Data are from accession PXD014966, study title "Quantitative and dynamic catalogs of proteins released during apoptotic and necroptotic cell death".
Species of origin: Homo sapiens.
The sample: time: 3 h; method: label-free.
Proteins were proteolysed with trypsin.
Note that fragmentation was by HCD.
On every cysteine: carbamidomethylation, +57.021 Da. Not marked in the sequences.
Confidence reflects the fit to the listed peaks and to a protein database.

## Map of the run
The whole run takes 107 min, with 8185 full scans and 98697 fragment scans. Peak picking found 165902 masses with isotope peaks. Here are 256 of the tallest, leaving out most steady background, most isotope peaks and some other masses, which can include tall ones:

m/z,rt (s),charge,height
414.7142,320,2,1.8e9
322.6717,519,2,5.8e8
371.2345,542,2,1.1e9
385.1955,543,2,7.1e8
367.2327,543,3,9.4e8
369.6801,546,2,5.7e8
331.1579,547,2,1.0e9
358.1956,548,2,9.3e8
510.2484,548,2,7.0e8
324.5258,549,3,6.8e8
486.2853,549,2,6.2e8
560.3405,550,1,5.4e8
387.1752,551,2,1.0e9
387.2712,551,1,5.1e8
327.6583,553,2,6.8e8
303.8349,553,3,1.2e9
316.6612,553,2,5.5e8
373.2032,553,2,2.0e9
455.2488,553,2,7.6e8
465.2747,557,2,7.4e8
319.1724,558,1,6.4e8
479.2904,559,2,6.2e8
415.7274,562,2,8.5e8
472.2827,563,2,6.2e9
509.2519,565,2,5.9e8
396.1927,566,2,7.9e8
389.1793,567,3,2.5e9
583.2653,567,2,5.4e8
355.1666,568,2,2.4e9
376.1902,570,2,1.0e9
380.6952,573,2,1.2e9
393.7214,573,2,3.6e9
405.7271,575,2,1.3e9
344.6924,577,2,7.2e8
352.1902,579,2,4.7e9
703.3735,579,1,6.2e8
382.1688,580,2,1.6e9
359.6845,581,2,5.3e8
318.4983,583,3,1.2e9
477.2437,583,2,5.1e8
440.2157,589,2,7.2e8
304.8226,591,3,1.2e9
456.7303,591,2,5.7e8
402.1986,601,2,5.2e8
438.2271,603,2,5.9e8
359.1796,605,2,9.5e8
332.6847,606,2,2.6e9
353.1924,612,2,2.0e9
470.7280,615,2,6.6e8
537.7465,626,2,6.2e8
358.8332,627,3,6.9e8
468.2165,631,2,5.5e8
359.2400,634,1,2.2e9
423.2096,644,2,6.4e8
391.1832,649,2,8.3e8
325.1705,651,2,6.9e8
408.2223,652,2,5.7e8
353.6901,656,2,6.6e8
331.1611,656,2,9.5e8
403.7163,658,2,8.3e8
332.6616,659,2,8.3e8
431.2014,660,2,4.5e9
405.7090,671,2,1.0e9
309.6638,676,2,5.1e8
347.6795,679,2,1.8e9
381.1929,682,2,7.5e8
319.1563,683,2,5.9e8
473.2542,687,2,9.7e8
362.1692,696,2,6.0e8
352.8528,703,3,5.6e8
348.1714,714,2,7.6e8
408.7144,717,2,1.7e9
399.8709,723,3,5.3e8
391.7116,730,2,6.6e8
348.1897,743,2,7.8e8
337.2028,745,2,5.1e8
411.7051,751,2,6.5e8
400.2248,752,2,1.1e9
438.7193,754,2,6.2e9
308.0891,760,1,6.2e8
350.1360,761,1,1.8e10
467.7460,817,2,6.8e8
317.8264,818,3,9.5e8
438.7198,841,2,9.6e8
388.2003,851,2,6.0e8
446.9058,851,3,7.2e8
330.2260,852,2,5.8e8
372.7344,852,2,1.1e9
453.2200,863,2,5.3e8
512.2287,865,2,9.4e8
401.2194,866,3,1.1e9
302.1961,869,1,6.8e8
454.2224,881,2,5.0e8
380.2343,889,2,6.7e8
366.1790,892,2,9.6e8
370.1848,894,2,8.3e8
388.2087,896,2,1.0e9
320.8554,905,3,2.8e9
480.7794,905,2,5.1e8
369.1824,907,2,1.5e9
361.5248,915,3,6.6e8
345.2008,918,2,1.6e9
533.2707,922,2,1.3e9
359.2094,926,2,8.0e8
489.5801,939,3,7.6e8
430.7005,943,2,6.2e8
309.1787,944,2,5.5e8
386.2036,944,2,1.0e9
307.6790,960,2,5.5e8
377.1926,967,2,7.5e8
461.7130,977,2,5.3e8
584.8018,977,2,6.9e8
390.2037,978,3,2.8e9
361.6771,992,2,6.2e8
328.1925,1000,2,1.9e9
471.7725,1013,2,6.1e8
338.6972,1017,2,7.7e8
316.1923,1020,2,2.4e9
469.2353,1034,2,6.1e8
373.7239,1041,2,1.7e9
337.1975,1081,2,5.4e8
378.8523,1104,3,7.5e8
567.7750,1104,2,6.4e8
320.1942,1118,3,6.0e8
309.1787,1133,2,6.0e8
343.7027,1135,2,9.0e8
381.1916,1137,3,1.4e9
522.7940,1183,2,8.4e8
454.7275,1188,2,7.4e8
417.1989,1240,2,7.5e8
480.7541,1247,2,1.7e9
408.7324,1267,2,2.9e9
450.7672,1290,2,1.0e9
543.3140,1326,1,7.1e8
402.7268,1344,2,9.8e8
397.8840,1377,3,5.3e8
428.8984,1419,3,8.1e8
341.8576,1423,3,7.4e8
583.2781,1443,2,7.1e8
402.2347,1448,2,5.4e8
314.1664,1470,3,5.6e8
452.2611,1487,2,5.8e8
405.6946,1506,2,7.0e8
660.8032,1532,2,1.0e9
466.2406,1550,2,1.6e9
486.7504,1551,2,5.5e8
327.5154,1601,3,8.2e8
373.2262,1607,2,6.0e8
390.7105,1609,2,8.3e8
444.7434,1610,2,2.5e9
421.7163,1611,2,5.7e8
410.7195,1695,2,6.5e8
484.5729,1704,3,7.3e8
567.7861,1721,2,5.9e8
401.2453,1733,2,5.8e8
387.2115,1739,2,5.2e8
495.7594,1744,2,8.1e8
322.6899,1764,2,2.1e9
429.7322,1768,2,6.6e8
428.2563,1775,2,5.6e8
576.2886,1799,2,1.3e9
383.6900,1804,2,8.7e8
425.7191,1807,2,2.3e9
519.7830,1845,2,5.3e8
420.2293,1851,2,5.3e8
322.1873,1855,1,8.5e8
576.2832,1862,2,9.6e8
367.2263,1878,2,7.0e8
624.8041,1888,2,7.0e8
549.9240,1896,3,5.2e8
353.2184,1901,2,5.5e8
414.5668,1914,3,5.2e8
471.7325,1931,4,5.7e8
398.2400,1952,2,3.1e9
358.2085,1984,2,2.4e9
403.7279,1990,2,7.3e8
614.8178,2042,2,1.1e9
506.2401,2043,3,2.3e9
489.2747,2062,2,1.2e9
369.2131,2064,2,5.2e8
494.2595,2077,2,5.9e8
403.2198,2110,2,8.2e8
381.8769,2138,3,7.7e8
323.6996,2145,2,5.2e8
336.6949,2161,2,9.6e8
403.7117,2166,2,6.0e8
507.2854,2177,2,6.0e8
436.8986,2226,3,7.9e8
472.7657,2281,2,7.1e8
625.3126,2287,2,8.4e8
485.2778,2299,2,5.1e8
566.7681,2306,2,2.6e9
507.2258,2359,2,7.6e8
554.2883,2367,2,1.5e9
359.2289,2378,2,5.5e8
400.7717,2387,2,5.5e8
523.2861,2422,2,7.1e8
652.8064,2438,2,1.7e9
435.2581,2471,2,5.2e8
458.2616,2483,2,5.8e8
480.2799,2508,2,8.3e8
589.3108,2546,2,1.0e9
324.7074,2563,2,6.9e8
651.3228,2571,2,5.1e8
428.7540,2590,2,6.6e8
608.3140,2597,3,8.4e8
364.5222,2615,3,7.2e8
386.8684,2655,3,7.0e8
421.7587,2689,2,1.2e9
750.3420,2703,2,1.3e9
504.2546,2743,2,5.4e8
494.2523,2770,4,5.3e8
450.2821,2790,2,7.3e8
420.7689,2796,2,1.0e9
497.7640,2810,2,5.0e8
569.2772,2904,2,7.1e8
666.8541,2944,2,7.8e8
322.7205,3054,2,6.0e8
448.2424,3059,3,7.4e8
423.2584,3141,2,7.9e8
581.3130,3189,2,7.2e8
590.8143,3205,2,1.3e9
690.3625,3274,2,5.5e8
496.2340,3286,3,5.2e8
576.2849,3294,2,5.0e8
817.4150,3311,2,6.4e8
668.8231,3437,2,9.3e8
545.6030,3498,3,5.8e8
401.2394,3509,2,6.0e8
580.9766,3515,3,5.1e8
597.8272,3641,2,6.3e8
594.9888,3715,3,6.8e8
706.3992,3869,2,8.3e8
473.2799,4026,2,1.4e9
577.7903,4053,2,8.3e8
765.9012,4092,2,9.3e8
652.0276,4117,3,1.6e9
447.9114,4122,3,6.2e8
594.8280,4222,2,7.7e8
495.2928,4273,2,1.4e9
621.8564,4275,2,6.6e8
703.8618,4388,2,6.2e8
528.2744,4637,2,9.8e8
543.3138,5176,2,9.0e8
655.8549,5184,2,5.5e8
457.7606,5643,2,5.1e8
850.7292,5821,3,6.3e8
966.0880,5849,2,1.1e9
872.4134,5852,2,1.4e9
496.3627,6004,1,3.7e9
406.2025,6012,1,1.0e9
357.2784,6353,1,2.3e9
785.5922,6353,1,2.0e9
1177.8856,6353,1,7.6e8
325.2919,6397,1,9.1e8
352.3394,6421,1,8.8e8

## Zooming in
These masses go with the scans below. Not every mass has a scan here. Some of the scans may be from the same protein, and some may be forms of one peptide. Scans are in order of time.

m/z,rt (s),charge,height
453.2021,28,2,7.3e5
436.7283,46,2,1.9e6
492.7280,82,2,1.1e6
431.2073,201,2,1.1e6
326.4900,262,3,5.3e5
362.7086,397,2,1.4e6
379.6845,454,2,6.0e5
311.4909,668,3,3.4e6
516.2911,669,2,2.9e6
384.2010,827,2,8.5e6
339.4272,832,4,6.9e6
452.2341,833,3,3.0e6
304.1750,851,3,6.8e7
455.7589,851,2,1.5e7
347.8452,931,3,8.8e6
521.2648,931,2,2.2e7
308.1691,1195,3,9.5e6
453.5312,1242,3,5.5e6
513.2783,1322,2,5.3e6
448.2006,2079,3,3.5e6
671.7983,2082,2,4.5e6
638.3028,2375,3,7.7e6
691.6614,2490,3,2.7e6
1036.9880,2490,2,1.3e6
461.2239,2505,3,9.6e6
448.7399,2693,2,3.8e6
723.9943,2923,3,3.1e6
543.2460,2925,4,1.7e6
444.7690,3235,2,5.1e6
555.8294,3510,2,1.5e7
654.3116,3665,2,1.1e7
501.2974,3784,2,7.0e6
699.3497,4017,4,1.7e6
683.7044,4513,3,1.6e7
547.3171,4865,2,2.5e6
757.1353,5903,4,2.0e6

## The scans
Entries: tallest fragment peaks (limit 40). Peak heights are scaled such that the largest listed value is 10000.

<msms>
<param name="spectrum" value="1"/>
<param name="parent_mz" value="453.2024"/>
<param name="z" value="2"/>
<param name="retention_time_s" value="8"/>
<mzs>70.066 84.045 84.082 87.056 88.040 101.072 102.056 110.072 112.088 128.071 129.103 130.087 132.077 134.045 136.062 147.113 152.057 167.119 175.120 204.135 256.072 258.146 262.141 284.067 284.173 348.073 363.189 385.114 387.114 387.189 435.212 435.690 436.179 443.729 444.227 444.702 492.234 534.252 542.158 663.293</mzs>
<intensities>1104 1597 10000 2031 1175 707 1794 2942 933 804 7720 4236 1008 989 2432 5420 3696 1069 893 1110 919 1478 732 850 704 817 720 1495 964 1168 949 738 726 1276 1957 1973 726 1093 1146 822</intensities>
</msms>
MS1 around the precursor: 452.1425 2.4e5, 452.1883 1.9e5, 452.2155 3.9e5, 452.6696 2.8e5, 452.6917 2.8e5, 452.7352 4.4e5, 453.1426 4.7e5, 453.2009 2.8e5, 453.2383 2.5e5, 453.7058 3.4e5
Best match: NQEDNTGK (very strong)
Annotation: 147.11 y1, 204.14 y2, 534.25 y5, 663.29 y6, 129.10 y1-H2O, 130.09 y1-NH3, 87.06 a1, 84.05 imm(E-H2O), 84.08 imm(K-NH3), 88.04 imm(D), 101.07 imm(Q), 102.06 imm(E)

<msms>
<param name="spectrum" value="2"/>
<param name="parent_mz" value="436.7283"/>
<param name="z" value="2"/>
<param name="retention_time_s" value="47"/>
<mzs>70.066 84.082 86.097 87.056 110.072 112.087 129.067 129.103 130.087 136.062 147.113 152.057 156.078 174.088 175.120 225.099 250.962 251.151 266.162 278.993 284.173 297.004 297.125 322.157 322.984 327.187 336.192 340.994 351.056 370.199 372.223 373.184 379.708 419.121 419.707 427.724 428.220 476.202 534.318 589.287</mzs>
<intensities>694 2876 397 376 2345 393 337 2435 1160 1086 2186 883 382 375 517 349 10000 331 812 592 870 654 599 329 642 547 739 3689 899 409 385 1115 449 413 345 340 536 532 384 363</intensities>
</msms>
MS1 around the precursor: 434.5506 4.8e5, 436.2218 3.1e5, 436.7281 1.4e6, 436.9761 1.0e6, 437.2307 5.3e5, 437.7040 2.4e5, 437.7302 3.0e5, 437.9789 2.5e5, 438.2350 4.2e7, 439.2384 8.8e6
Best match: NSHHIHK (very strong)
Annotation: 147.11 y1, 284.17 y2, 534.32 y4, 336.19 y5²⁺, 379.71 y6²⁺, 476.20 b4, 589.29 b5, 129.10 y1-H2O, 130.09 y1-NH3, 266.16 y2-H2O, 87.06 a1, 174.09 a2, 427.72 precursor-H2O²⁺, 428.22 precursor-NH3²⁺, 84.08 imm(K-NH3), 86.10 imm(L/I), 110.07 imm(H)

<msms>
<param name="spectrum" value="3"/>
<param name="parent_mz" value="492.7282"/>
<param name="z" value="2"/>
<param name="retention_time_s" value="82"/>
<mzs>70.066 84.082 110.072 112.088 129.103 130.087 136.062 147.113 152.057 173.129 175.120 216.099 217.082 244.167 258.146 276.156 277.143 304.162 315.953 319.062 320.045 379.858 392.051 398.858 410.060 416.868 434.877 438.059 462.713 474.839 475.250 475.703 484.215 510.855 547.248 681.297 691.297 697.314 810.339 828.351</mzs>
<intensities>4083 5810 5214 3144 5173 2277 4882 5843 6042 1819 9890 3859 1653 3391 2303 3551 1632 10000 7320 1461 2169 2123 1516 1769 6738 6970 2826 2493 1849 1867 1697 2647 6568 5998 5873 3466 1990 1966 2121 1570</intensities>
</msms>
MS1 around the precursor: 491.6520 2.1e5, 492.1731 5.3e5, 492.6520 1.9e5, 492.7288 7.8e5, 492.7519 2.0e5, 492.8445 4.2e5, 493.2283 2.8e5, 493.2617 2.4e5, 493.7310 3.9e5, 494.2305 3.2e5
Best match: HREEEER (weak)
Annotation: 175.12 y1, 304.16 y2, 691.30 y5, 681.30 b5, 810.34 b6, 276.16 b2-H2O, 277.14 b2-NH3, 484.22 precursor-NH3²⁺, 110.07 imm(H), 112.09 imm(R-NH3)

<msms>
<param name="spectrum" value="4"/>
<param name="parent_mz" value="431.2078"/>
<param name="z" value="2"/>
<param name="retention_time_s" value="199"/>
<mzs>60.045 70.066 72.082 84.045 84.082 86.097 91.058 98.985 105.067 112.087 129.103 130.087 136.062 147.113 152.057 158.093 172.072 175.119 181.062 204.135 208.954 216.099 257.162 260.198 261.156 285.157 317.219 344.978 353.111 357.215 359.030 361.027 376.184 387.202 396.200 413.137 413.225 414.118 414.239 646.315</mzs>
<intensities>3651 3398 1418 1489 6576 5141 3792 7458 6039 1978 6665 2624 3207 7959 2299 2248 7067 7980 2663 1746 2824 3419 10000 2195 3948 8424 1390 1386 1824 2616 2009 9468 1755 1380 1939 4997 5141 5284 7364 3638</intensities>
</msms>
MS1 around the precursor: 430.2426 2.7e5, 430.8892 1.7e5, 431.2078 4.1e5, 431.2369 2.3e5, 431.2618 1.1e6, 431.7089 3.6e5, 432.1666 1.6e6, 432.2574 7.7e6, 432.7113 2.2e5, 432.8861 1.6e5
Best match: SQGNVDNK (very strong)
Annotation: 147.11 y1, 261.16 y2, 376.18 y3, 646.32 y6, 216.10 b2, 129.10 y1-H2O, 130.09 y1-NH3, 60.05 a1, 72.08 imm(V), 84.05 imm(Q-NH3), 84.08 imm(K-NH3)

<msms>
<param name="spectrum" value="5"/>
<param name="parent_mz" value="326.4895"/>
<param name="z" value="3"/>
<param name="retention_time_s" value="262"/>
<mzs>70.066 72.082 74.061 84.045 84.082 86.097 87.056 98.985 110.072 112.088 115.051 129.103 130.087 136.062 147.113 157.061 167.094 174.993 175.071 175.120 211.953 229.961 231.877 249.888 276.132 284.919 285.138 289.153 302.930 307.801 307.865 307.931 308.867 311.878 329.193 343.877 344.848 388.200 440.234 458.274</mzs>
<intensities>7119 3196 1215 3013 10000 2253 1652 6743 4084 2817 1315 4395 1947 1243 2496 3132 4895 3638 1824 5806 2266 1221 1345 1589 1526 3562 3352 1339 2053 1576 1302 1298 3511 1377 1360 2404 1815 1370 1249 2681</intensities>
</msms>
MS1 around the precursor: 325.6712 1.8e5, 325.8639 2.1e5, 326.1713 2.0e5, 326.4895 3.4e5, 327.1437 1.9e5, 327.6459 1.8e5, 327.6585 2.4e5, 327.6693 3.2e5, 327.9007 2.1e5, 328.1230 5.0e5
Best match: SDPTHQHR (very strong)
Annotation: 175.12 y1, 440.23 y3, 289.15 y4²⁺, 388.20 y6²⁺, 175.07 a2, 70.07 imm(P), 74.06 imm(T), 84.05 imm(Q-NH3), 110.07 imm(H), 112.09 imm(R-NH3)

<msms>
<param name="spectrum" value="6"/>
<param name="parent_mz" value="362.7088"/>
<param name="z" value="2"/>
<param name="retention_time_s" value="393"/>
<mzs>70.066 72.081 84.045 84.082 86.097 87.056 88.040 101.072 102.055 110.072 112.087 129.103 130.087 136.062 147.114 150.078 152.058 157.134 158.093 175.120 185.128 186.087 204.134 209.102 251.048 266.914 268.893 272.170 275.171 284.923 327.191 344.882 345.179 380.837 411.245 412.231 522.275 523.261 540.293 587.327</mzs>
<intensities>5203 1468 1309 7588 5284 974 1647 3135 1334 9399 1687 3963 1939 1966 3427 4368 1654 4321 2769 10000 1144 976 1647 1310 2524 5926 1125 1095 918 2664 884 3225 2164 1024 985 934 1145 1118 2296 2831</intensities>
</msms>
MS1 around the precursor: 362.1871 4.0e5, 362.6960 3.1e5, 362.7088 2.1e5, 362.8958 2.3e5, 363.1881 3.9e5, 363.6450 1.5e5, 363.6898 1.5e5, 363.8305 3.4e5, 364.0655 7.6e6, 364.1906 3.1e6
Best match: ALQHAGK (very strong)
Annotation: 147.11 y1, 204.13 y2, 275.17 y3, 412.23 y4, 540.29 y5, 327.19 y6²⁺, 185.13 b2, 129.10 y1-H2O, 130.09 y1-NH3, 523.26 y5-NH3, 157.13 a2, 84.05 imm(Q-NH3), 84.08 imm(K-NH3), 86.10 imm(L/I), 101.07 imm(Q), 110.07 imm(H)

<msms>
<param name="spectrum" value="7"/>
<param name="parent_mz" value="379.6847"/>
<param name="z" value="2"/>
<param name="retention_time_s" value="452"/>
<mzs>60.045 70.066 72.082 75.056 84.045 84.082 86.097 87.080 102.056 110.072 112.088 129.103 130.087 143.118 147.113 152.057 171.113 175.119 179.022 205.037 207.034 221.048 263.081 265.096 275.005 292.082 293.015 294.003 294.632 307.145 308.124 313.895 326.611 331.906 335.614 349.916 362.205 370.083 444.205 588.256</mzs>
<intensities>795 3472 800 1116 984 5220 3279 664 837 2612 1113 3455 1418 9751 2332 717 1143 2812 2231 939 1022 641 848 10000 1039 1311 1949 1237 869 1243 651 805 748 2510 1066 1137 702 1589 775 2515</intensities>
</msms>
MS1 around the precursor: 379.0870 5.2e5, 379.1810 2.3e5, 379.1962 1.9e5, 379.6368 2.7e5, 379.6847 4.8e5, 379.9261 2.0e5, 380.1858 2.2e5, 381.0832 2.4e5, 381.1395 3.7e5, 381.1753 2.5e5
Best match: GIGSHCK (strong)
Annotation: 147.11 y1, 307.15 y2, 444.21 y3, 588.26 y5, 294.63 y5²⁺, 171.11 b2, 129.10 y1-H2O, 130.09 y1-NH3, 143.12 a2, 60.05 imm(S), 84.08 imm(K-NH3), 86.10 imm(L/I), 110.07 imm(H)

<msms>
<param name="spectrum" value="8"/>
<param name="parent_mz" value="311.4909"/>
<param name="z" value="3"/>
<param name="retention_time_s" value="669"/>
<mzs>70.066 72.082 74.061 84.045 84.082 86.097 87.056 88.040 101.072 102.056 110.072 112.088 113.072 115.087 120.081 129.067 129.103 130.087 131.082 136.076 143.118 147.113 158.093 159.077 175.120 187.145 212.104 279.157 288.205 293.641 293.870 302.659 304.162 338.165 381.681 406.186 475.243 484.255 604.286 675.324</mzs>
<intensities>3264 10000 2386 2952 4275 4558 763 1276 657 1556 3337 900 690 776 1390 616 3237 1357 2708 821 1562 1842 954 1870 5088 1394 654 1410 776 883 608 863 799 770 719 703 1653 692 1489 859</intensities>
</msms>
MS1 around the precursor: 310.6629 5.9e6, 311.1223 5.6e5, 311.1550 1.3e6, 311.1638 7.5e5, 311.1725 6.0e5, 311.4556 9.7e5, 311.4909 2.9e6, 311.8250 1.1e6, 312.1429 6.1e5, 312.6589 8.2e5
Best match: VASAEYHR (very strong)
Annotation: 175.12 y1, 475.24 y3, 604.29 y4, 675.32 y5, 338.17 y5²⁺, 381.68 y6²⁺, 158.09 y1-NH3, 293.64 y4-H2O²⁺, 143.12 a2, 72.08 imm(V), 84.05 imm(E-H2O), 102.06 imm(E), 110.07 imm(H), 112.09 imm(R-NH3), 136.08 imm(Y)

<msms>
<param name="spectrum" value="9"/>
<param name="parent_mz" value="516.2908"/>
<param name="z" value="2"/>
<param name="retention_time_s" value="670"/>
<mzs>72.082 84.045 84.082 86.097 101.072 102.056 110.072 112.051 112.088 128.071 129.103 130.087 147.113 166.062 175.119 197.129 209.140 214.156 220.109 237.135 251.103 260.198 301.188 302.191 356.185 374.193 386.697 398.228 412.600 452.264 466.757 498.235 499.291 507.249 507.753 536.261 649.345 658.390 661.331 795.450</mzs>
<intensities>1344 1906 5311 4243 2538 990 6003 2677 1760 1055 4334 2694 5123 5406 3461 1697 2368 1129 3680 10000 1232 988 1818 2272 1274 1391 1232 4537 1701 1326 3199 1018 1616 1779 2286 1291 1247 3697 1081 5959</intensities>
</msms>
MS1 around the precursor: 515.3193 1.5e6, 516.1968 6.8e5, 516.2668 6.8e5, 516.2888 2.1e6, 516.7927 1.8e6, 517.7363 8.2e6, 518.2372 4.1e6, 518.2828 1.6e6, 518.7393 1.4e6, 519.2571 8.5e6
Best match: VHHGVNQLK (very strong)
Annotation: 147.11 y1, 260.20 y2, 301.19 y5²⁺, 658.39 y6, 795.45 y7, 398.23 y7²⁺, 466.76 y8²⁺, 237.14 b2, 374.19 b3, 386.70 b7²⁺, 129.10 y1-H2O, 130.09 y1-NH3, 356.19 b3-H2O, 209.14 a2, 72.08 imm(V), 84.05 imm(Q-NH3), 84.08 imm(K-NH3), 86.10 imm(L/I), 101.07 imm(Q), 110.07 imm(H)

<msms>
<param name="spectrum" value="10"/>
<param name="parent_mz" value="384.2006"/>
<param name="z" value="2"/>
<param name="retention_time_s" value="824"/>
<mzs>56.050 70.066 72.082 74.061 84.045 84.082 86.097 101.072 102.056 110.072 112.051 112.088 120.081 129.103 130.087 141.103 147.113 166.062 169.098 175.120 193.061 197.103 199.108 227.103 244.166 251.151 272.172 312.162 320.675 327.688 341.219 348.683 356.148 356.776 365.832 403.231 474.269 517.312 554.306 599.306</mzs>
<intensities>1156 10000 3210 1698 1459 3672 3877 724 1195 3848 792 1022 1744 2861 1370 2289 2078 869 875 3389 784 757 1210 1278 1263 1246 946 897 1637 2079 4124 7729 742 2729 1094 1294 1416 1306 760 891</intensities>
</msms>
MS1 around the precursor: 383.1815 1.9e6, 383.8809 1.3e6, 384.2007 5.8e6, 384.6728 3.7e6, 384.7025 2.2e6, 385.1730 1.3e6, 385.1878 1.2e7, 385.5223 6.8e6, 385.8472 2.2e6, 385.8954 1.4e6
Best match: APEEPPK (very strong)
Annotation: 147.11 y1, 244.17 y2, 341.22 y3, 599.31 y5, 348.68 y6²⁺, 169.10 b2, 129.10 y1-H2O, 130.09 y1-NH3, 141.10 a2, 356.15 int(PEE), 70.07 imm(P), 84.05 imm(E-H2O), 84.08 imm(K-NH3), 102.06 imm(E)

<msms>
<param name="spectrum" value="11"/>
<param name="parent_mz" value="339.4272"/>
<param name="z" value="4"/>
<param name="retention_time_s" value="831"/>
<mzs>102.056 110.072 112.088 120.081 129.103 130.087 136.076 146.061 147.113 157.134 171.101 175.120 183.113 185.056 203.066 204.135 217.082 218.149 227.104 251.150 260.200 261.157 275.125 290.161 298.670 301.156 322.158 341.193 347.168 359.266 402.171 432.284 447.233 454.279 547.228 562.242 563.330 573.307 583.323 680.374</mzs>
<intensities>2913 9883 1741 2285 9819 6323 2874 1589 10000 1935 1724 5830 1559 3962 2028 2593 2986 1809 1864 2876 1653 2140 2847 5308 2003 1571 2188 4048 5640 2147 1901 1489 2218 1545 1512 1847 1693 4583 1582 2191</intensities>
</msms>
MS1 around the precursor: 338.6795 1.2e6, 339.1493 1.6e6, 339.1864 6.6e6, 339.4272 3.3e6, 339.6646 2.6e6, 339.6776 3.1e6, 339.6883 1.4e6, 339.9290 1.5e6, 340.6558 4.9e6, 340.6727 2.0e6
Best match: LHHSEAPELHGK (very strong)
Annotation: 147.11 y1, 204.14 y2, 341.19 y3, 171.10 y3²⁺, 454.28 y4, 583.32 y5, 680.37 y6, 251.15 b2, 129.10 y1-H2O, 130.09 y1-NH3, 102.06 imm(E), 110.07 imm(H)

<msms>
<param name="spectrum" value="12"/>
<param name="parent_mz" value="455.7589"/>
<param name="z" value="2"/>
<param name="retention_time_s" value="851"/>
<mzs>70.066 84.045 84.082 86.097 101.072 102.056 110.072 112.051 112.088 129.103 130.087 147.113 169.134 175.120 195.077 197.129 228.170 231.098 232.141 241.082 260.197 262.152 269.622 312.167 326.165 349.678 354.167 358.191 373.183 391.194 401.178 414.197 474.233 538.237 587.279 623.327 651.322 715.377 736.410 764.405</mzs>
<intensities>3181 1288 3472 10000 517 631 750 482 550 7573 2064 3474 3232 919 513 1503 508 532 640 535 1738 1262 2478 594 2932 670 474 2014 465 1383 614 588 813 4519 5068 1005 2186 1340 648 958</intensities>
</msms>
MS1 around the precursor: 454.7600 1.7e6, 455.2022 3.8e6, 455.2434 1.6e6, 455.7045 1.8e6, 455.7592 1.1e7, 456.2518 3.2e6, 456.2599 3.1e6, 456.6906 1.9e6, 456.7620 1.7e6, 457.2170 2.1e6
Best match: RDEHLLK (strong)
Annotation: 147.11 y1, 260.20 y2, 401.18 b3, 538.24 b4, 269.62 b4²⁺, 651.32 b5, 326.17 b5²⁺, 764.41 b6, 129.10 y1-H2O, 130.09 y1-NH3, 373.18 a3, 623.33 a5, 736.41 a6, 84.05 imm(E-H2O), 84.08 imm(K-NH3), 86.10 imm(L/I), 102.06 imm(E), 110.07 imm(H), 112.09 imm(R-NH3)

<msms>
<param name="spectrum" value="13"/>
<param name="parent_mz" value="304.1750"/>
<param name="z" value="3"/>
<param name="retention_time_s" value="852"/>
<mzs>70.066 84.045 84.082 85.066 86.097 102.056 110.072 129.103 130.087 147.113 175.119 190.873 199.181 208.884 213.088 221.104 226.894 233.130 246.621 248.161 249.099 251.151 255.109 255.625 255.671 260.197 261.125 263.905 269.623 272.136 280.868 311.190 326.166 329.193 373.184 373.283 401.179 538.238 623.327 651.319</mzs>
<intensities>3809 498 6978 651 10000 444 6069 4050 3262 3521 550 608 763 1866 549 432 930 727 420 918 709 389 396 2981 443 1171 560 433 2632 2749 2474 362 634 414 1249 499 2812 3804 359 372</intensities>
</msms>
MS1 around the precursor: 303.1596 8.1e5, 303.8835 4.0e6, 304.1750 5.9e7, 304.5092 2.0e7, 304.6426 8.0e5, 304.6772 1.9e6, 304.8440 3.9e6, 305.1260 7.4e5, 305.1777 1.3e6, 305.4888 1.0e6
Same neutral mass as scan 12, at another charge and at about the same time. Shared peaks include scan 12's b3, b4, b4²⁺, b5, b5²⁺, y1 and y2.
Best match: RDEHLLK (very strong)
Annotation: 147.11 y1, 260.20 y2, 373.28 y3, 255.67 y4²⁺, 272.14 b2, 401.18 b3, 538.24 b4, 269.62 b4²⁺, 651.32 b5, 326.17 b5²⁺, 129.10 y1-H2O, 130.09 y1-NH3, 311.19 y5-H2O²⁺, 255.11 b2-NH3, 373.18 a3, 623.33 a5, 251.15 int(HL), 84.05 imm(E-H2O), 84.08 imm(K-NH3), 86.10 imm(L/I), 102.06 imm(E), 110.07 imm(H)

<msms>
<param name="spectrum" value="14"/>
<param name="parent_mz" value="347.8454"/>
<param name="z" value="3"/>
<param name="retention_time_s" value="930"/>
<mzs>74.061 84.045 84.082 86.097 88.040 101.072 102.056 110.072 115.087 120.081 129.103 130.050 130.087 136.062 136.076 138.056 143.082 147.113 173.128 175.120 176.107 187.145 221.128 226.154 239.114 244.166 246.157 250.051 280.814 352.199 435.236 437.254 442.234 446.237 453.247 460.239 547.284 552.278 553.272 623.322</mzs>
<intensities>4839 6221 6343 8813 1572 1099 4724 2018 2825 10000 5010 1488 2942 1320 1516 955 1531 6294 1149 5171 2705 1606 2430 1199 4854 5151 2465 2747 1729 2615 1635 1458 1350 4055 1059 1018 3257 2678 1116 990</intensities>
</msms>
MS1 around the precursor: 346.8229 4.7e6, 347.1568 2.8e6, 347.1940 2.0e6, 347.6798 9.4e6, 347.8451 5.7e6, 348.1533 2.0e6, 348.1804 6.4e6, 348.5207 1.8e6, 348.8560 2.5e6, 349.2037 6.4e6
Best match: THLTEDTPK (very strong)
Annotation: 147.11 y1, 74.06 y1²⁺, 244.17 y2, 460.24 y4, 239.11 b2, 352.20 b3, 453.25 b4, 129.10 y1-H2O, 130.09 y1-NH3, 226.15 y2-H2O, 442.23 y4-H2O, 435.24 b4-H2O, 84.05 imm(E-H2O), 84.08 imm(K-NH3), 86.10 imm(L/I), 88.04 imm(D), 102.06 imm(E), 110.07 imm(H)

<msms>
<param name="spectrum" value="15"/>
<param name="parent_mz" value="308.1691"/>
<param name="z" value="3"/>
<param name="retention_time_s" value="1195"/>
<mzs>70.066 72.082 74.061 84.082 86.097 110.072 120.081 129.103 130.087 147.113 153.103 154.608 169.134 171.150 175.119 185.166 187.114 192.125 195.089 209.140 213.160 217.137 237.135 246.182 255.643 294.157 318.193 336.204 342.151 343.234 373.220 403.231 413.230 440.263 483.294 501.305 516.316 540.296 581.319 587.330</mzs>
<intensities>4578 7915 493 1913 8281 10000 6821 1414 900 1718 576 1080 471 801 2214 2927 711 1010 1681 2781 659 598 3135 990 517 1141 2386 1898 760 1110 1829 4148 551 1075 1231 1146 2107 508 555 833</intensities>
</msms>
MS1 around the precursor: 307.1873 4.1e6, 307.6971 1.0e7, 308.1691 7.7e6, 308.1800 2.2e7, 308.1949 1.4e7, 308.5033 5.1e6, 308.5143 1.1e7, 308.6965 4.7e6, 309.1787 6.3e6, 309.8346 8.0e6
Best match: PMLAHPTR (moderate)
Annotation: 175.12 y1, 373.22 y3, 187.11 y3²⁺, 255.64 y4²⁺, 581.32 y5, 70.07 imm(P), 74.06 imm(T), 86.10 imm(L/I), 110.07 imm(H)

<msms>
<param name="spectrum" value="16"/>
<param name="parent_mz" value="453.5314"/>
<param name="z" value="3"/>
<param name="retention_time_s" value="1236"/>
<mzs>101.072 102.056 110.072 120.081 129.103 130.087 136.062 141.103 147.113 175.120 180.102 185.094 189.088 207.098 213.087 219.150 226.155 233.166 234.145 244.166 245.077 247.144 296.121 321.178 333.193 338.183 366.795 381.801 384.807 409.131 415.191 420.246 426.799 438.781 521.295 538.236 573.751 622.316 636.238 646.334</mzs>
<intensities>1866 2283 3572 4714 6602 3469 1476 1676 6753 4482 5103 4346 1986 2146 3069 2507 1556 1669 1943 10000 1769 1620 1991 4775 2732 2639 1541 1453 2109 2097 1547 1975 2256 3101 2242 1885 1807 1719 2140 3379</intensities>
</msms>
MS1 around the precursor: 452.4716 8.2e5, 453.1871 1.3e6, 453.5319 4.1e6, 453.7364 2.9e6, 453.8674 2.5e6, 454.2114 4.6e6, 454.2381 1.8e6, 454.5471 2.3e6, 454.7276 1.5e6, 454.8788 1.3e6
Best match: DPASDQM[Oxidation]QHWK (strong)
Annotation: 147.11 y1, 333.19 y2, 538.24 y8²⁺, 573.75 y9²⁺, 415.19 y10³⁺, 213.09 b2, 129.10 y1-H2O, 130.09 y1-NH3, 185.09 a2, 101.07 imm(Q), 110.07 imm(H)

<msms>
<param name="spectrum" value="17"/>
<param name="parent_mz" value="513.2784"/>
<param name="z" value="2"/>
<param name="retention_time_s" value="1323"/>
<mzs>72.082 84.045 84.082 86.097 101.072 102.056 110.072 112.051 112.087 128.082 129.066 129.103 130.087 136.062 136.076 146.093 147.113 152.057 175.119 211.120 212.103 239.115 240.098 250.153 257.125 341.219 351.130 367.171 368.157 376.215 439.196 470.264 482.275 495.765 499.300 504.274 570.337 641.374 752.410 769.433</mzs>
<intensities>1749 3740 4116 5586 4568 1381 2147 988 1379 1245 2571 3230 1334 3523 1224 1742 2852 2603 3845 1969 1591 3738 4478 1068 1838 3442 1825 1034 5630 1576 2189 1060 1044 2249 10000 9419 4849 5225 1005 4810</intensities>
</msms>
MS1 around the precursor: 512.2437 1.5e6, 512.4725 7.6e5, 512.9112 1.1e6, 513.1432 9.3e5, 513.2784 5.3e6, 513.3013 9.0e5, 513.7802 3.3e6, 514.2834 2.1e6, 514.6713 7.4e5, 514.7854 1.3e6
Best match: QQQAAPNLR (very strong)
Annotation: 175.12 y1, 499.30 y4, 250.15 y4²⁺, 570.34 y5, 641.37 y6, 769.43 y7, 257.13 b2, 482.28 y4-NH3, 752.41 y7-NH3, 239.12 b2-H2O, 240.10 b2-NH3, 367.17 b3-H2O, 368.16 b3-NH3, 439.20 b4-NH3, 101.07 a1, 504.27 precursor-H2O²⁺, 212.10 int(PN), 84.05 imm(Q-NH3), 86.10 imm(L/I), 112.09 imm(R-NH3)

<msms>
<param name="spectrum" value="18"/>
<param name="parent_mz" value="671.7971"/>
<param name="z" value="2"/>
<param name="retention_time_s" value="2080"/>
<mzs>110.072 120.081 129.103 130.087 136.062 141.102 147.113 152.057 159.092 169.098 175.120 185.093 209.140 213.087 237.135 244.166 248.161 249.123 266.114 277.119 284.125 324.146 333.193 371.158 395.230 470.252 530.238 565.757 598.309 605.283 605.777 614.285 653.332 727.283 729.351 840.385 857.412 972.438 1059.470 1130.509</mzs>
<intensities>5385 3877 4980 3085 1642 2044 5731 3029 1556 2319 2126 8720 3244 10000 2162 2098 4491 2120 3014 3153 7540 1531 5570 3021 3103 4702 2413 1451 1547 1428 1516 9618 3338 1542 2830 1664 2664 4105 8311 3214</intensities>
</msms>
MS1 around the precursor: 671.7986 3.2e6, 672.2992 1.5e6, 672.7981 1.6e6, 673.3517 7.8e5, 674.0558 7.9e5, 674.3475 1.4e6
Relative to scan 16, the neutral mass is about 15.99 Da lighter. Recurring here: that scan's b2, y1 and y2. Moved by the same mass, divided by the ion's charge: scan 16's y8²⁺ to 530.24, y9²⁺ to 565.76.
Best match: DPASDQMQHWK (very strong)
Annotation: 147.11 y1, 333.19 y2, 470.25 y3, 598.31 y4, 729.35 y5, 857.41 y6, 972.44 y7, 1059.47 y8, 530.24 y8²⁺, 1130.51 y9, 565.76 y9²⁺, 614.29 y10²⁺, 213.09 b2, 284.13 b3, 371.16 b4, 129.10 y1-H2O, 130.09 y1-NH3, 840.39 y6-NH3, 605.28 y10-H2O²⁺, 605.78 y10-NH3²⁺, 266.11 b3-H2O, 185.09 a2, 141.10 int(PA-CO), 169.10 int(PA), 324.15 int(HW), 110.07 imm(H), 159.09 imm(W)

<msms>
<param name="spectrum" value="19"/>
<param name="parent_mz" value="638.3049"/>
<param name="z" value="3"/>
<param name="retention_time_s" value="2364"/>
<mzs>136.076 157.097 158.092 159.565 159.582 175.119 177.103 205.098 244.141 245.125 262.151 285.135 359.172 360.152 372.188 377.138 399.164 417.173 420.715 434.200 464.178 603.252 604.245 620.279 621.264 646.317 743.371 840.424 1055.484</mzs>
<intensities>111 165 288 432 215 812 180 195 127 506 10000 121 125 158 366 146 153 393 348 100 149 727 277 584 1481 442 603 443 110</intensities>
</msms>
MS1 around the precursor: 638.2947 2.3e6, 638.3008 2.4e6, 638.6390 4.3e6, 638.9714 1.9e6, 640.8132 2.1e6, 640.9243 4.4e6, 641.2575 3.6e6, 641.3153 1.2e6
Best match: GVNTVFHCASPPPSSNNK (strong)
Annotation: 646.32 y6, 743.37 y7, 840.42 y8, 420.72 y8²⁺, 157.10 b2, 372.19 b4, 1055.48 b10-H2O

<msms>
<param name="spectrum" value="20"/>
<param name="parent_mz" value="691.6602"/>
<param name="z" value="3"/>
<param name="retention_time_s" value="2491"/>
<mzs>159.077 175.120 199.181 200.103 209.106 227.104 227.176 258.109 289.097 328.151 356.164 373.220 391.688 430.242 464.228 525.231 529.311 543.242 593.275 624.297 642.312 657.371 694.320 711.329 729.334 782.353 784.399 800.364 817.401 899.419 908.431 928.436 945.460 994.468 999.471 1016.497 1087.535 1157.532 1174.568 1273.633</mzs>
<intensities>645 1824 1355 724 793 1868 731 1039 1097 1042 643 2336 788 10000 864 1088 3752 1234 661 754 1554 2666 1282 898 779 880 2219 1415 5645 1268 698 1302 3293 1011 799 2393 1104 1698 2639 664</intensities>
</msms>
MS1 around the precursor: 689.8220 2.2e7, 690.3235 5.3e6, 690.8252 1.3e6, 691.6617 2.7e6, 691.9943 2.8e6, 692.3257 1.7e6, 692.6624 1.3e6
Best match: GAEPETGSAVSAAQCQVGPTR (very strong)
Annotation: 175.12 y1, 373.22 y3, 430.24 y4, 529.31 y5, 657.37 y6, 817.40 y7, 945.46 y8, 1016.50 y9, 1087.54 y10, 1174.57 y11, 1273.63 y12, 908.43 y18²⁺, 258.11 b3, 899.42 b10, 928.44 y8-NH3, 464.23 y8-H2O²⁺, 999.47 y9-NH3, 1157.53 y11-NH3, 159.08 int(TG), 200.10 int(AQ), 227.10 int(EP), 289.10 int(QC), 328.15 int(PET), 543.24 int(PETGSA)

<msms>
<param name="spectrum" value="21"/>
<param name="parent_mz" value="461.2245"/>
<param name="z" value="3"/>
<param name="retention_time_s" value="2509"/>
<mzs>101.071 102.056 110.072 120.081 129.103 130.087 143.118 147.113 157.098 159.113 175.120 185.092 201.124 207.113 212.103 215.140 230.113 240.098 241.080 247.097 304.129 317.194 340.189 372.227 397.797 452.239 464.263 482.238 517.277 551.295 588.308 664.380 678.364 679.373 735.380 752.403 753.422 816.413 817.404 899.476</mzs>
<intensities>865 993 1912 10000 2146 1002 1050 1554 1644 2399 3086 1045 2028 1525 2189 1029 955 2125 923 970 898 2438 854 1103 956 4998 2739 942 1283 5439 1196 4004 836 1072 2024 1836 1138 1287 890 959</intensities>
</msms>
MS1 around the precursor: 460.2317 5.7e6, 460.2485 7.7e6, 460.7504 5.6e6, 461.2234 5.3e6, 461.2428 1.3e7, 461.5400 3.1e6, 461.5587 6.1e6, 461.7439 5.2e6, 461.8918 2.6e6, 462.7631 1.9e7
Best match: PSSFFGM[Oxidation]DRPPK (moderate)
Annotation: 147.11 y1, 816.41 y7, 482.24 y8²⁺, 185.09 b2, 129.10 y1-H2O, 130.09 y1-NH3, 752.40 y7-CH4SO, 899.48 y8-CH4SO, 157.10 a2, 120.08 imm(F)

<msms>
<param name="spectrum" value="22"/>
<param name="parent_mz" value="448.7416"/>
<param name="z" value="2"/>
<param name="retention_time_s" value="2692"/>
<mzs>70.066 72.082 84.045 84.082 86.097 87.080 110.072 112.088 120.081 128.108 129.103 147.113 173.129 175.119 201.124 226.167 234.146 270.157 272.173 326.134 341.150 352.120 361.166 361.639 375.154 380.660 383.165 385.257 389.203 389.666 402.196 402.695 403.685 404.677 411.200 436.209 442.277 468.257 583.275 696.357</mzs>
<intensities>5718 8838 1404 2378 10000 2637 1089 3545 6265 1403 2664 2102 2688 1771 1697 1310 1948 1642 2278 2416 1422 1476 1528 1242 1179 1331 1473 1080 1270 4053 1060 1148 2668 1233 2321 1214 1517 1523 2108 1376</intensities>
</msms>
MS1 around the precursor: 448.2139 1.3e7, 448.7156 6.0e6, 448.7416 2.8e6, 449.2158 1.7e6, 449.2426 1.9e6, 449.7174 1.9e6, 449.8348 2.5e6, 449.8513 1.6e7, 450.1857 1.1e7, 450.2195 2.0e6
Best match: VTLFSDSK (moderate)
Annotation: 147.11 y1, 234.15 y2, 436.21 y4, 583.28 y5, 696.36 y6, 201.12 b2, 129.10 y1-H2O, 173.13 a2, 72.08 imm(V), 84.08 imm(K-NH3), 86.10 imm(L/I), 120.08 imm(F)

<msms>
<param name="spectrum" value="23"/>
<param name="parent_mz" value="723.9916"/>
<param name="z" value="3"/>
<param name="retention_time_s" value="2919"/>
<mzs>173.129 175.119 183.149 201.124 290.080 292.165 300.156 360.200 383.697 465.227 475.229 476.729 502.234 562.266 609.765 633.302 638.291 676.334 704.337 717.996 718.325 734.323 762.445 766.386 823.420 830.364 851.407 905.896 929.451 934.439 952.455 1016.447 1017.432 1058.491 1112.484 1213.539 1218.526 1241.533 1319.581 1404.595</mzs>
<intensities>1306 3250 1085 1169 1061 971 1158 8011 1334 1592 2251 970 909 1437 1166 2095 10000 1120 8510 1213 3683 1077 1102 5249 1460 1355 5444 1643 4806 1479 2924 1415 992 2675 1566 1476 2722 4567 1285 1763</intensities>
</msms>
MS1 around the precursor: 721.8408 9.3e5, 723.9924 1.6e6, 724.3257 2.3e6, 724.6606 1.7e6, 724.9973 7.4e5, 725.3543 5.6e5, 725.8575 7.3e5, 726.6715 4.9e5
Best match: RFEEAAFTCEYKYDGQR (very strong)
Annotation: 175.12 y1, 360.20 y3, 475.23 y4, 638.29 y5, 766.39 y6, 383.70 y6²⁺, 929.45 y7, 465.23 y7²⁺, 1058.49 y8, 1218.53 y9, 609.77 y9²⁺, 1319.58 y10, 562.27 b4, 633.30 b5, 704.34 b6, 851.41 b7, 952.46 b8, 476.73 b8²⁺, 1112.48 b9, 1241.53 b10, 1404.60 b11, 905.90 b14²⁺, 934.44 b8-H2O, 1213.54 a10, 718.00 precursor-H2O³⁺, 718.33 precursor-NH3³⁺, 290.08 int(CE), 292.17 int(YK)

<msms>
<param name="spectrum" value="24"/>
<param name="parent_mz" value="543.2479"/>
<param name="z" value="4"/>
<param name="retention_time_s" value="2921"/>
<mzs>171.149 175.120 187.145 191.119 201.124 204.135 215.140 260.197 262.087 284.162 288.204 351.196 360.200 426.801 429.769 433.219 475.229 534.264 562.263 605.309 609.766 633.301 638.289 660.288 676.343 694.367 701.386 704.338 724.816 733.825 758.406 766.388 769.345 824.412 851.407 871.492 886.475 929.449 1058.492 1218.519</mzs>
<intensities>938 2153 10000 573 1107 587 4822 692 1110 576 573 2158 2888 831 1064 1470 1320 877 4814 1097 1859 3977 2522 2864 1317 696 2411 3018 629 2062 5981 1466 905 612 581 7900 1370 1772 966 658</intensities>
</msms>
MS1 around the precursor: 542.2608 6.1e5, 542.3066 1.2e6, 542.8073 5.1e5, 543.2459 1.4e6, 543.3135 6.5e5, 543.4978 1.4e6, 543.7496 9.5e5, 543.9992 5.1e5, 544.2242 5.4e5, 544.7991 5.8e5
Same neutral mass as scan 23, at another charge and at about the same time. Shared peaks include scan 23's y3, y4, y5, y6, y7, y8, y9 and y9²⁺.
Best match: RFEEAAFTCEYKYDGQR (very strong)
Annotation: 175.12 y1, 360.20 y3, 475.23 y4, 638.29 y5, 766.39 y6, 929.45 y7, 1058.49 y8, 1218.52 y9, 609.77 y9²⁺, 660.29 y10²⁺, 733.83 y11²⁺, 769.35 y12²⁺, 433.22 b3, 562.26 b4, 633.30 b5, 704.34 b6, 851.41 b7, 724.82 y11-H2O²⁺, 605.31 a5, 676.34 a6, 262.09 int(TC)

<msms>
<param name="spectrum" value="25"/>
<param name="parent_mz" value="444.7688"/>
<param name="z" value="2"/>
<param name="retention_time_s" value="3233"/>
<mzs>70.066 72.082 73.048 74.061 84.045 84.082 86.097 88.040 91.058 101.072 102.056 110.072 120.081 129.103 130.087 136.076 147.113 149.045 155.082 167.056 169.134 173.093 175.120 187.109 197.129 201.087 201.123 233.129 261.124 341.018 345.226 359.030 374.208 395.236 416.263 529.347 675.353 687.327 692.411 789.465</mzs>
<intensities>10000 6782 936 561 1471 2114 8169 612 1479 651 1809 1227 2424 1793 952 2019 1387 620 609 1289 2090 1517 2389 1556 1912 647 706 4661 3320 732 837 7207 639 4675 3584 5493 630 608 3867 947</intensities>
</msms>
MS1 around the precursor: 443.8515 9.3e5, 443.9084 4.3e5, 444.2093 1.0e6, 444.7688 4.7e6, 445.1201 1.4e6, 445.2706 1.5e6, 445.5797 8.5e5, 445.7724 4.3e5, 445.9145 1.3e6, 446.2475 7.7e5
Best match: VPYLAVAR (very strong)
Annotation: 175.12 y1, 345.23 y3, 416.26 y4, 529.35 y5, 692.41 y6, 789.47 y7, 395.24 y7²⁺, 197.13 b2, 169.13 a2, 233.13 int(PY-CO), 261.12 int(PY), 374.21 int(PYL), 70.07 imm(P), 72.08 imm(V), 86.10 imm(L/I), 136.08 imm(Y)

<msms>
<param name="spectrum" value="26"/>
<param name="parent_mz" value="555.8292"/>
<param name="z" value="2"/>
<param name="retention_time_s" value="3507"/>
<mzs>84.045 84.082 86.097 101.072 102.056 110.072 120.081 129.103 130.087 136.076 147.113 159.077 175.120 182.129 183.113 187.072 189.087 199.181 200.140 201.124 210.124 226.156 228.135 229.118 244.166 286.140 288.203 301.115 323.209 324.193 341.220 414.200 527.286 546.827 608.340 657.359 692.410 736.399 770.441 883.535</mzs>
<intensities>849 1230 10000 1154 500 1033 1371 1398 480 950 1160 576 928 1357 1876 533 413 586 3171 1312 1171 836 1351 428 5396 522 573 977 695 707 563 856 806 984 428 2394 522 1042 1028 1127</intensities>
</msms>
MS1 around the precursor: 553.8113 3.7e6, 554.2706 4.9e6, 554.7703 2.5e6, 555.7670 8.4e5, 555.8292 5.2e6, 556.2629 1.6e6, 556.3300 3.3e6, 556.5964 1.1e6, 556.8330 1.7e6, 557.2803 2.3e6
Best match: QVLLGDQIPK (very strong)
Annotation: 147.11 y1, 244.17 y2, 657.36 y6, 770.44 y7, 883.54 y8, 228.14 b2, 341.22 b3, 129.10 y1-H2O, 130.09 y1-NH3, 226.16 y2-H2O, 210.12 b2-H2O, 323.21 b3-H2O, 324.19 b3-NH3, 608.34 b6-H2O, 736.40 b7-H2O, 101.07 a1, 200.14 a2, 546.83 precursor-H2O²⁺, 286.14 int(LGD), 301.12 int(GDQ), 414.20 int(LGDQ), 84.05 imm(Q-NH3), 84.08 imm(K-NH3), 86.10 imm(L/I)

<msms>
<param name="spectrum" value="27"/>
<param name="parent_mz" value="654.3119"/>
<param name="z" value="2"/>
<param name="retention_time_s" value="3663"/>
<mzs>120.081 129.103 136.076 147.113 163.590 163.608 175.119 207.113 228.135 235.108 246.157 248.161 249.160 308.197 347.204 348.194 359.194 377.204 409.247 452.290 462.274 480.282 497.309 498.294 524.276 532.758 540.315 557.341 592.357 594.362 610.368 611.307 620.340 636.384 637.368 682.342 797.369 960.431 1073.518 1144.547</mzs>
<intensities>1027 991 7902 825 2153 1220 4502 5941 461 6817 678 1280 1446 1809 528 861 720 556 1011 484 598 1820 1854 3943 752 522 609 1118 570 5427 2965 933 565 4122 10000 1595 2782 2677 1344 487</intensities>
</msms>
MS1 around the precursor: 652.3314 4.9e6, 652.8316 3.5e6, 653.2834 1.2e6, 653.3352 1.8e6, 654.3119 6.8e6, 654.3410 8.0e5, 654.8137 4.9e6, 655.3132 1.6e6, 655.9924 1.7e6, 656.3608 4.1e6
Best match: YALYDASFETK (very strong)
Annotation: 147.11 y1, 248.16 y2, 377.20 y3, 524.28 y4, 611.31 y5, 682.34 y6, 797.37 y7, 960.43 y8, 1073.52 y9, 1144.55 y10, 235.11 b2, 348.19 b3, 129.10 y1-H2O, 359.19 y3-H2O, 207.11 a2, 120.08 imm(F), 136.08 imm(Y)

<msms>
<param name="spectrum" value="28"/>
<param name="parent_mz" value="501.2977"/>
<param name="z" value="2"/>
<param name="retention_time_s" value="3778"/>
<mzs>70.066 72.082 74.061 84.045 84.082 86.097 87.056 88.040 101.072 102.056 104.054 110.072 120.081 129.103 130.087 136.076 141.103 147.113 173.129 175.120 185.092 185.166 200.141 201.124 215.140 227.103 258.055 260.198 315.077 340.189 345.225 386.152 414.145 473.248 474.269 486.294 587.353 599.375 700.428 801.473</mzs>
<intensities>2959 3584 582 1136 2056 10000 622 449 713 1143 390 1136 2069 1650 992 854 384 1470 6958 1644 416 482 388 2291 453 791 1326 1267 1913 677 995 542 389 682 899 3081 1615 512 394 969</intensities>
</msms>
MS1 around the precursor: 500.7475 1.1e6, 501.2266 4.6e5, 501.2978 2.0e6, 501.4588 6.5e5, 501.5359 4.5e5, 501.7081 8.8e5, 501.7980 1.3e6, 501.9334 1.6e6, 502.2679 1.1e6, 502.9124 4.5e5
Best match: SLTTIPELK (very strong)
Annotation: 147.11 y1, 260.20 y2, 486.29 y4, 599.38 y5, 700.43 y6, 801.47 y7, 201.12 b2, 129.10 y1-H2O, 130.09 y1-NH3, 173.13 a2, 215.14 int(LT), 227.10 int(PE), 340.19 int(IPE), 70.07 imm(P), 74.06 imm(T), 84.05 imm(E-H2O), 84.08 imm(K-NH3), 86.10 imm(L/I), 102.06 imm(E)

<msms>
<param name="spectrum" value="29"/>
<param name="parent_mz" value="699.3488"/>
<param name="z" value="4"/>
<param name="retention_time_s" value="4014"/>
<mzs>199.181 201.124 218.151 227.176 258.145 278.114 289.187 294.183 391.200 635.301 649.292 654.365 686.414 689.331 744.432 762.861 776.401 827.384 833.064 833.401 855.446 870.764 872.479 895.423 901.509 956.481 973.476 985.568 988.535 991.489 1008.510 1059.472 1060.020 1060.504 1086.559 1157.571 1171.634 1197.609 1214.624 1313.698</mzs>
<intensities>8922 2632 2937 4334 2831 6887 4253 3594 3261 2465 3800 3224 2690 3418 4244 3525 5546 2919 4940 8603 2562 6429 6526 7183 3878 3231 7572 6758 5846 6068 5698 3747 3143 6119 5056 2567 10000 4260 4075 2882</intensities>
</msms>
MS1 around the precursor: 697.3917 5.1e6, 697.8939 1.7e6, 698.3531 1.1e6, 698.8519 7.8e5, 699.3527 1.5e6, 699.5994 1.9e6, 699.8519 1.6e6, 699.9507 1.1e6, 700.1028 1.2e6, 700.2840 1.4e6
Best match: ALLGSYAHSVEDTHVQIGQVHEEFK (strong)
Annotation: 294.18 y2, 689.33 y5, 973.48 y8, 1086.56 y9, 1214.62 y10, 1313.70 y11, 776.40 y13²⁺, 991.49 y17²⁺, 1060.02 y18²⁺, 833.06 y22³⁺, 870.76 y23³⁺, 1197.61 y10-NH3, 258.15 int(LGS), 833.40 y22³⁺ isotope

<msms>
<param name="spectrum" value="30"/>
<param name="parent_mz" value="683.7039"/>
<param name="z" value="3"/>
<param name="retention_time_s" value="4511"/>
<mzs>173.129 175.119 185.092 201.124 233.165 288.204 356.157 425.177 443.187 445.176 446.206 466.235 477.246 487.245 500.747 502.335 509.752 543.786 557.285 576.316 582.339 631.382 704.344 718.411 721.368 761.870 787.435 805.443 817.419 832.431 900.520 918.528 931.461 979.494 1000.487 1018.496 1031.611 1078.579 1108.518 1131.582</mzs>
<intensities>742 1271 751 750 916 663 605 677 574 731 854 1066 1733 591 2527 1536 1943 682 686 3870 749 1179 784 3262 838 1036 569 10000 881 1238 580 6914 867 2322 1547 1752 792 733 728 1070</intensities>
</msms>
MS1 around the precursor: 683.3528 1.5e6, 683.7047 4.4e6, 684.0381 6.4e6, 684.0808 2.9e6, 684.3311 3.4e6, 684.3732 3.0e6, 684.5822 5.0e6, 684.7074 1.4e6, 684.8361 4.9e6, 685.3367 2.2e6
Best match: PLHEVPSGNSLLSSETILR (very strong)
Annotation: 175.12 y1, 288.20 y2, 502.34 y4, 631.38 y5, 718.41 y6, 805.44 y7, 918.53 y8, 1031.61 y9, 477.25 b4, 576.32 b5, 817.42 b8, 931.46 b9, 466.24 b9²⁺, 1018.50 b10, 509.75 b10²⁺, 1131.58 b11, 787.44 y7-H2O, 900.52 y8-H2O, 1000.49 b10-H2O, 500.75 b10-H2O²⁺, 557.29 b11-H2O²⁺, 173.13 int(SL-CO), 185.09 int(PS), 201.12 int(SL), 356.16 int(PSGN), 443.19 int(PSGNS)

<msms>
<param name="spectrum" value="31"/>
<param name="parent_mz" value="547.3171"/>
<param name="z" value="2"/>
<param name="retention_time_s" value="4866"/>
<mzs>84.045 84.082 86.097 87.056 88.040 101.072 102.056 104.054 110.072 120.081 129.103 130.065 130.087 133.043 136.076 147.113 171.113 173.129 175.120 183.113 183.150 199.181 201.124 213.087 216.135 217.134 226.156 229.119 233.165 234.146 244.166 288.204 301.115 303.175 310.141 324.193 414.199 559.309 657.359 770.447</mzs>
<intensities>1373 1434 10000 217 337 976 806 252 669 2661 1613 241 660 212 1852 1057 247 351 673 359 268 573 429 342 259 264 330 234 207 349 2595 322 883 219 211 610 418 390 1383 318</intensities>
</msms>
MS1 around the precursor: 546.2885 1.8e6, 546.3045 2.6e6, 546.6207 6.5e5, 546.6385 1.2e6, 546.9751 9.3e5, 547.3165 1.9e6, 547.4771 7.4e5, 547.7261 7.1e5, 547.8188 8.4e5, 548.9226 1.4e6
Against scan 26, this peptide measures about 17.02 Da lighter. The peaks in common include scan 26's y1, y2, y6 and y7. Moved by the same mass: scan 26's b3 to 324.19.
Best match: [Gln->pyro-Glu]-QVLLGDQIPK (strong)
Annotation: 147.11 y1, 244.17 y2, 657.36 y6, 770.45 y7, 324.19 b3, 129.10 y1-H2O, 130.09 y1-NH3, 226.16 y2-H2O, 84.05 a1, 183.11 a2, 171.11 int(LG), 301.12 int(GDQ), 414.20 int(LGDQ), 84.08 imm(K-NH3), 86.10 imm(L/I), 88.04 imm(D), 101.07 imm(Q)

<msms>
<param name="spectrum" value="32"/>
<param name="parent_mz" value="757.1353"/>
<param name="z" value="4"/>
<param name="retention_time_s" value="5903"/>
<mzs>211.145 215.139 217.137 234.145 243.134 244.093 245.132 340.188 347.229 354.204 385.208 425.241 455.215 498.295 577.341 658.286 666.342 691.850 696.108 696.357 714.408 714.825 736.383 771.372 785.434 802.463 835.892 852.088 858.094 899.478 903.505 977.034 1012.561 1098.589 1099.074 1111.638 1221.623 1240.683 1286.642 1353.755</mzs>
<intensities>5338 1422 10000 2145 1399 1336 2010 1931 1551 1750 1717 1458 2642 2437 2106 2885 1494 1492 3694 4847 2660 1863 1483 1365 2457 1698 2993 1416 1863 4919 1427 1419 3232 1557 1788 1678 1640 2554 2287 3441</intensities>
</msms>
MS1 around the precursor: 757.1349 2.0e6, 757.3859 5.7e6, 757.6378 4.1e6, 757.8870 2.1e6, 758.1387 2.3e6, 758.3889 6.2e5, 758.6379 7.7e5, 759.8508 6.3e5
Best match: IMPLEDMNEFTTHILEVINAHMVLSK (very strong)
Annotation: 234.15 y2, 347.23 y3, 577.34 y5, 714.41 y6, 785.43 y7, 899.48 y8, 1012.56 y9, 1111.64 y10, 1240.68 y11, 1353.76 y12, 802.46 y14²⁺, 903.51 y16²⁺, 977.03 y17²⁺, 1098.59 y19²⁺, 1221.62 y21²⁺, 696.11 y24⁴⁺, 245.13 b2, 215.14 y4-NH3²⁺, 217.14 a2, 211.15 int(PL), 243.13 int(LE), 244.09 int(NE), 340.19 int(PLE), 455.22 int(PLED), 696.36 y24⁴⁺ isotope

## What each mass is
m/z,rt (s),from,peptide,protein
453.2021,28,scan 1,NQEDNTGK,LIG1
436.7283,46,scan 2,NSHHIHK,WAPL
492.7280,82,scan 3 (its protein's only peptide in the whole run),HREEEER (uncertain),"MAN1A2, if the peptide is right (rests on one peptide)"
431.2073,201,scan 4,SQGNVDNK,MORF4L2
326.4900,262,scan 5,SDPTHQHR,DYRK1A
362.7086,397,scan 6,ALQHAGK,WAPL
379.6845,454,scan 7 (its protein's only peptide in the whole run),GIGSHCK,DCAF6 (rests on one peptide)
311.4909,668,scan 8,VASAEYHR,MORF4L2
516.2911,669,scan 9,VHHGVNQLK,RPL15
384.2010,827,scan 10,APEEPPK,C1orf52
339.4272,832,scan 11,LHHSEAPELHGK,MLKL
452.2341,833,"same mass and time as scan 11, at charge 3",LHHSEAPELHGK,MLKL
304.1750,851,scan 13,RDEHLLK,KPNA3 (or a close relative)
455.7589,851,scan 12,RDEHLLK,KPNA3 (or a close relative)
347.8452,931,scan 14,THLTEDTPK,NSDHL
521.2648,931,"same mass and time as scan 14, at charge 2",THLTEDTPK,NSDHL
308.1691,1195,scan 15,PMLAHPTR (uncertain),"LIG1, if the peptide is right"
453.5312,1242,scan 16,DPASDQM[Oxidation]QHWK,CAT
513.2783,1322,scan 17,QQQAAPNLR,BMS1
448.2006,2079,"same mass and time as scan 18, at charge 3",DPASDQMQHWK,CAT
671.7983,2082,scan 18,DPASDQMQHWK,CAT
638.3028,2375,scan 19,GVNTVFHCASPPPSSNNK,NSDHL
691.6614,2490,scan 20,GAEPETGSAVSAAQCQVGPTR,EIF2B4
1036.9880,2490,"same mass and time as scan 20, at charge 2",GAEPETGSAVSAAQCQVGPTR,EIF2B4
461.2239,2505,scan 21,PSSFFGM[Oxidation]DRPPK (uncertain),"POFUT1, if the peptide is right"
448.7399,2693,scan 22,VTLFSDSK (uncertain),"BMS1, if the peptide is right"
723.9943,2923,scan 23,RFEEAAFTCEYKYDGQR,LIG1
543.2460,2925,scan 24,RFEEAAFTCEYKYDGQR,LIG1
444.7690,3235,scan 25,VPYLAVAR,LIG1
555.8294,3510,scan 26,QVLLGDQIPK,PSMB6
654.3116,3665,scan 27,YALYDASFETK,DSTN
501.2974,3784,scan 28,SLTTIPELK,FERMT3
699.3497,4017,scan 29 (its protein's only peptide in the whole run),ALLGSYAHSVEDTHVQIGQVHEEFK,FCHO1 (rests on one peptide)
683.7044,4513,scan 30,PLHEVPSGNSLLSSETILR,SH3KBP1
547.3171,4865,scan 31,[Gln->pyro-Glu]-QVLLGDQIPK,PSMB6
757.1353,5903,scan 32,IMPLEDMNEFTTHILEVINAHMVLSK,RPA2

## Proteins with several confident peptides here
- Scans 1, 23, 24 and 25: 3 peptides of DNA ligase 1 (LIG1, P18858). These scans cover residues 287-294, 557-573 and 590-597 of its 919 residues. Scan 15 may belong here too.
- Scans 2 and 6: 2 peptides of Wings apart-like protein homolog (WAPL, Q7Z5K2). These scans cover residues 179-185 and 1108-1114 of its 1190 residues.
- Scans 4 and 8: 2 peptides of Mortality factor 4-like protein 2 (MORF4L2, Q15014). These scans cover residues 168-175 and 278-285 of its 288 residues.
- Scans 14 and 19: 2 peptides of Sterol-4-alpha-carboxylate 3-dehydrogenase, decarboxylating (NSDHL, Q15738). These scans cover residues 16-24 and 97-114 of its 373 residues.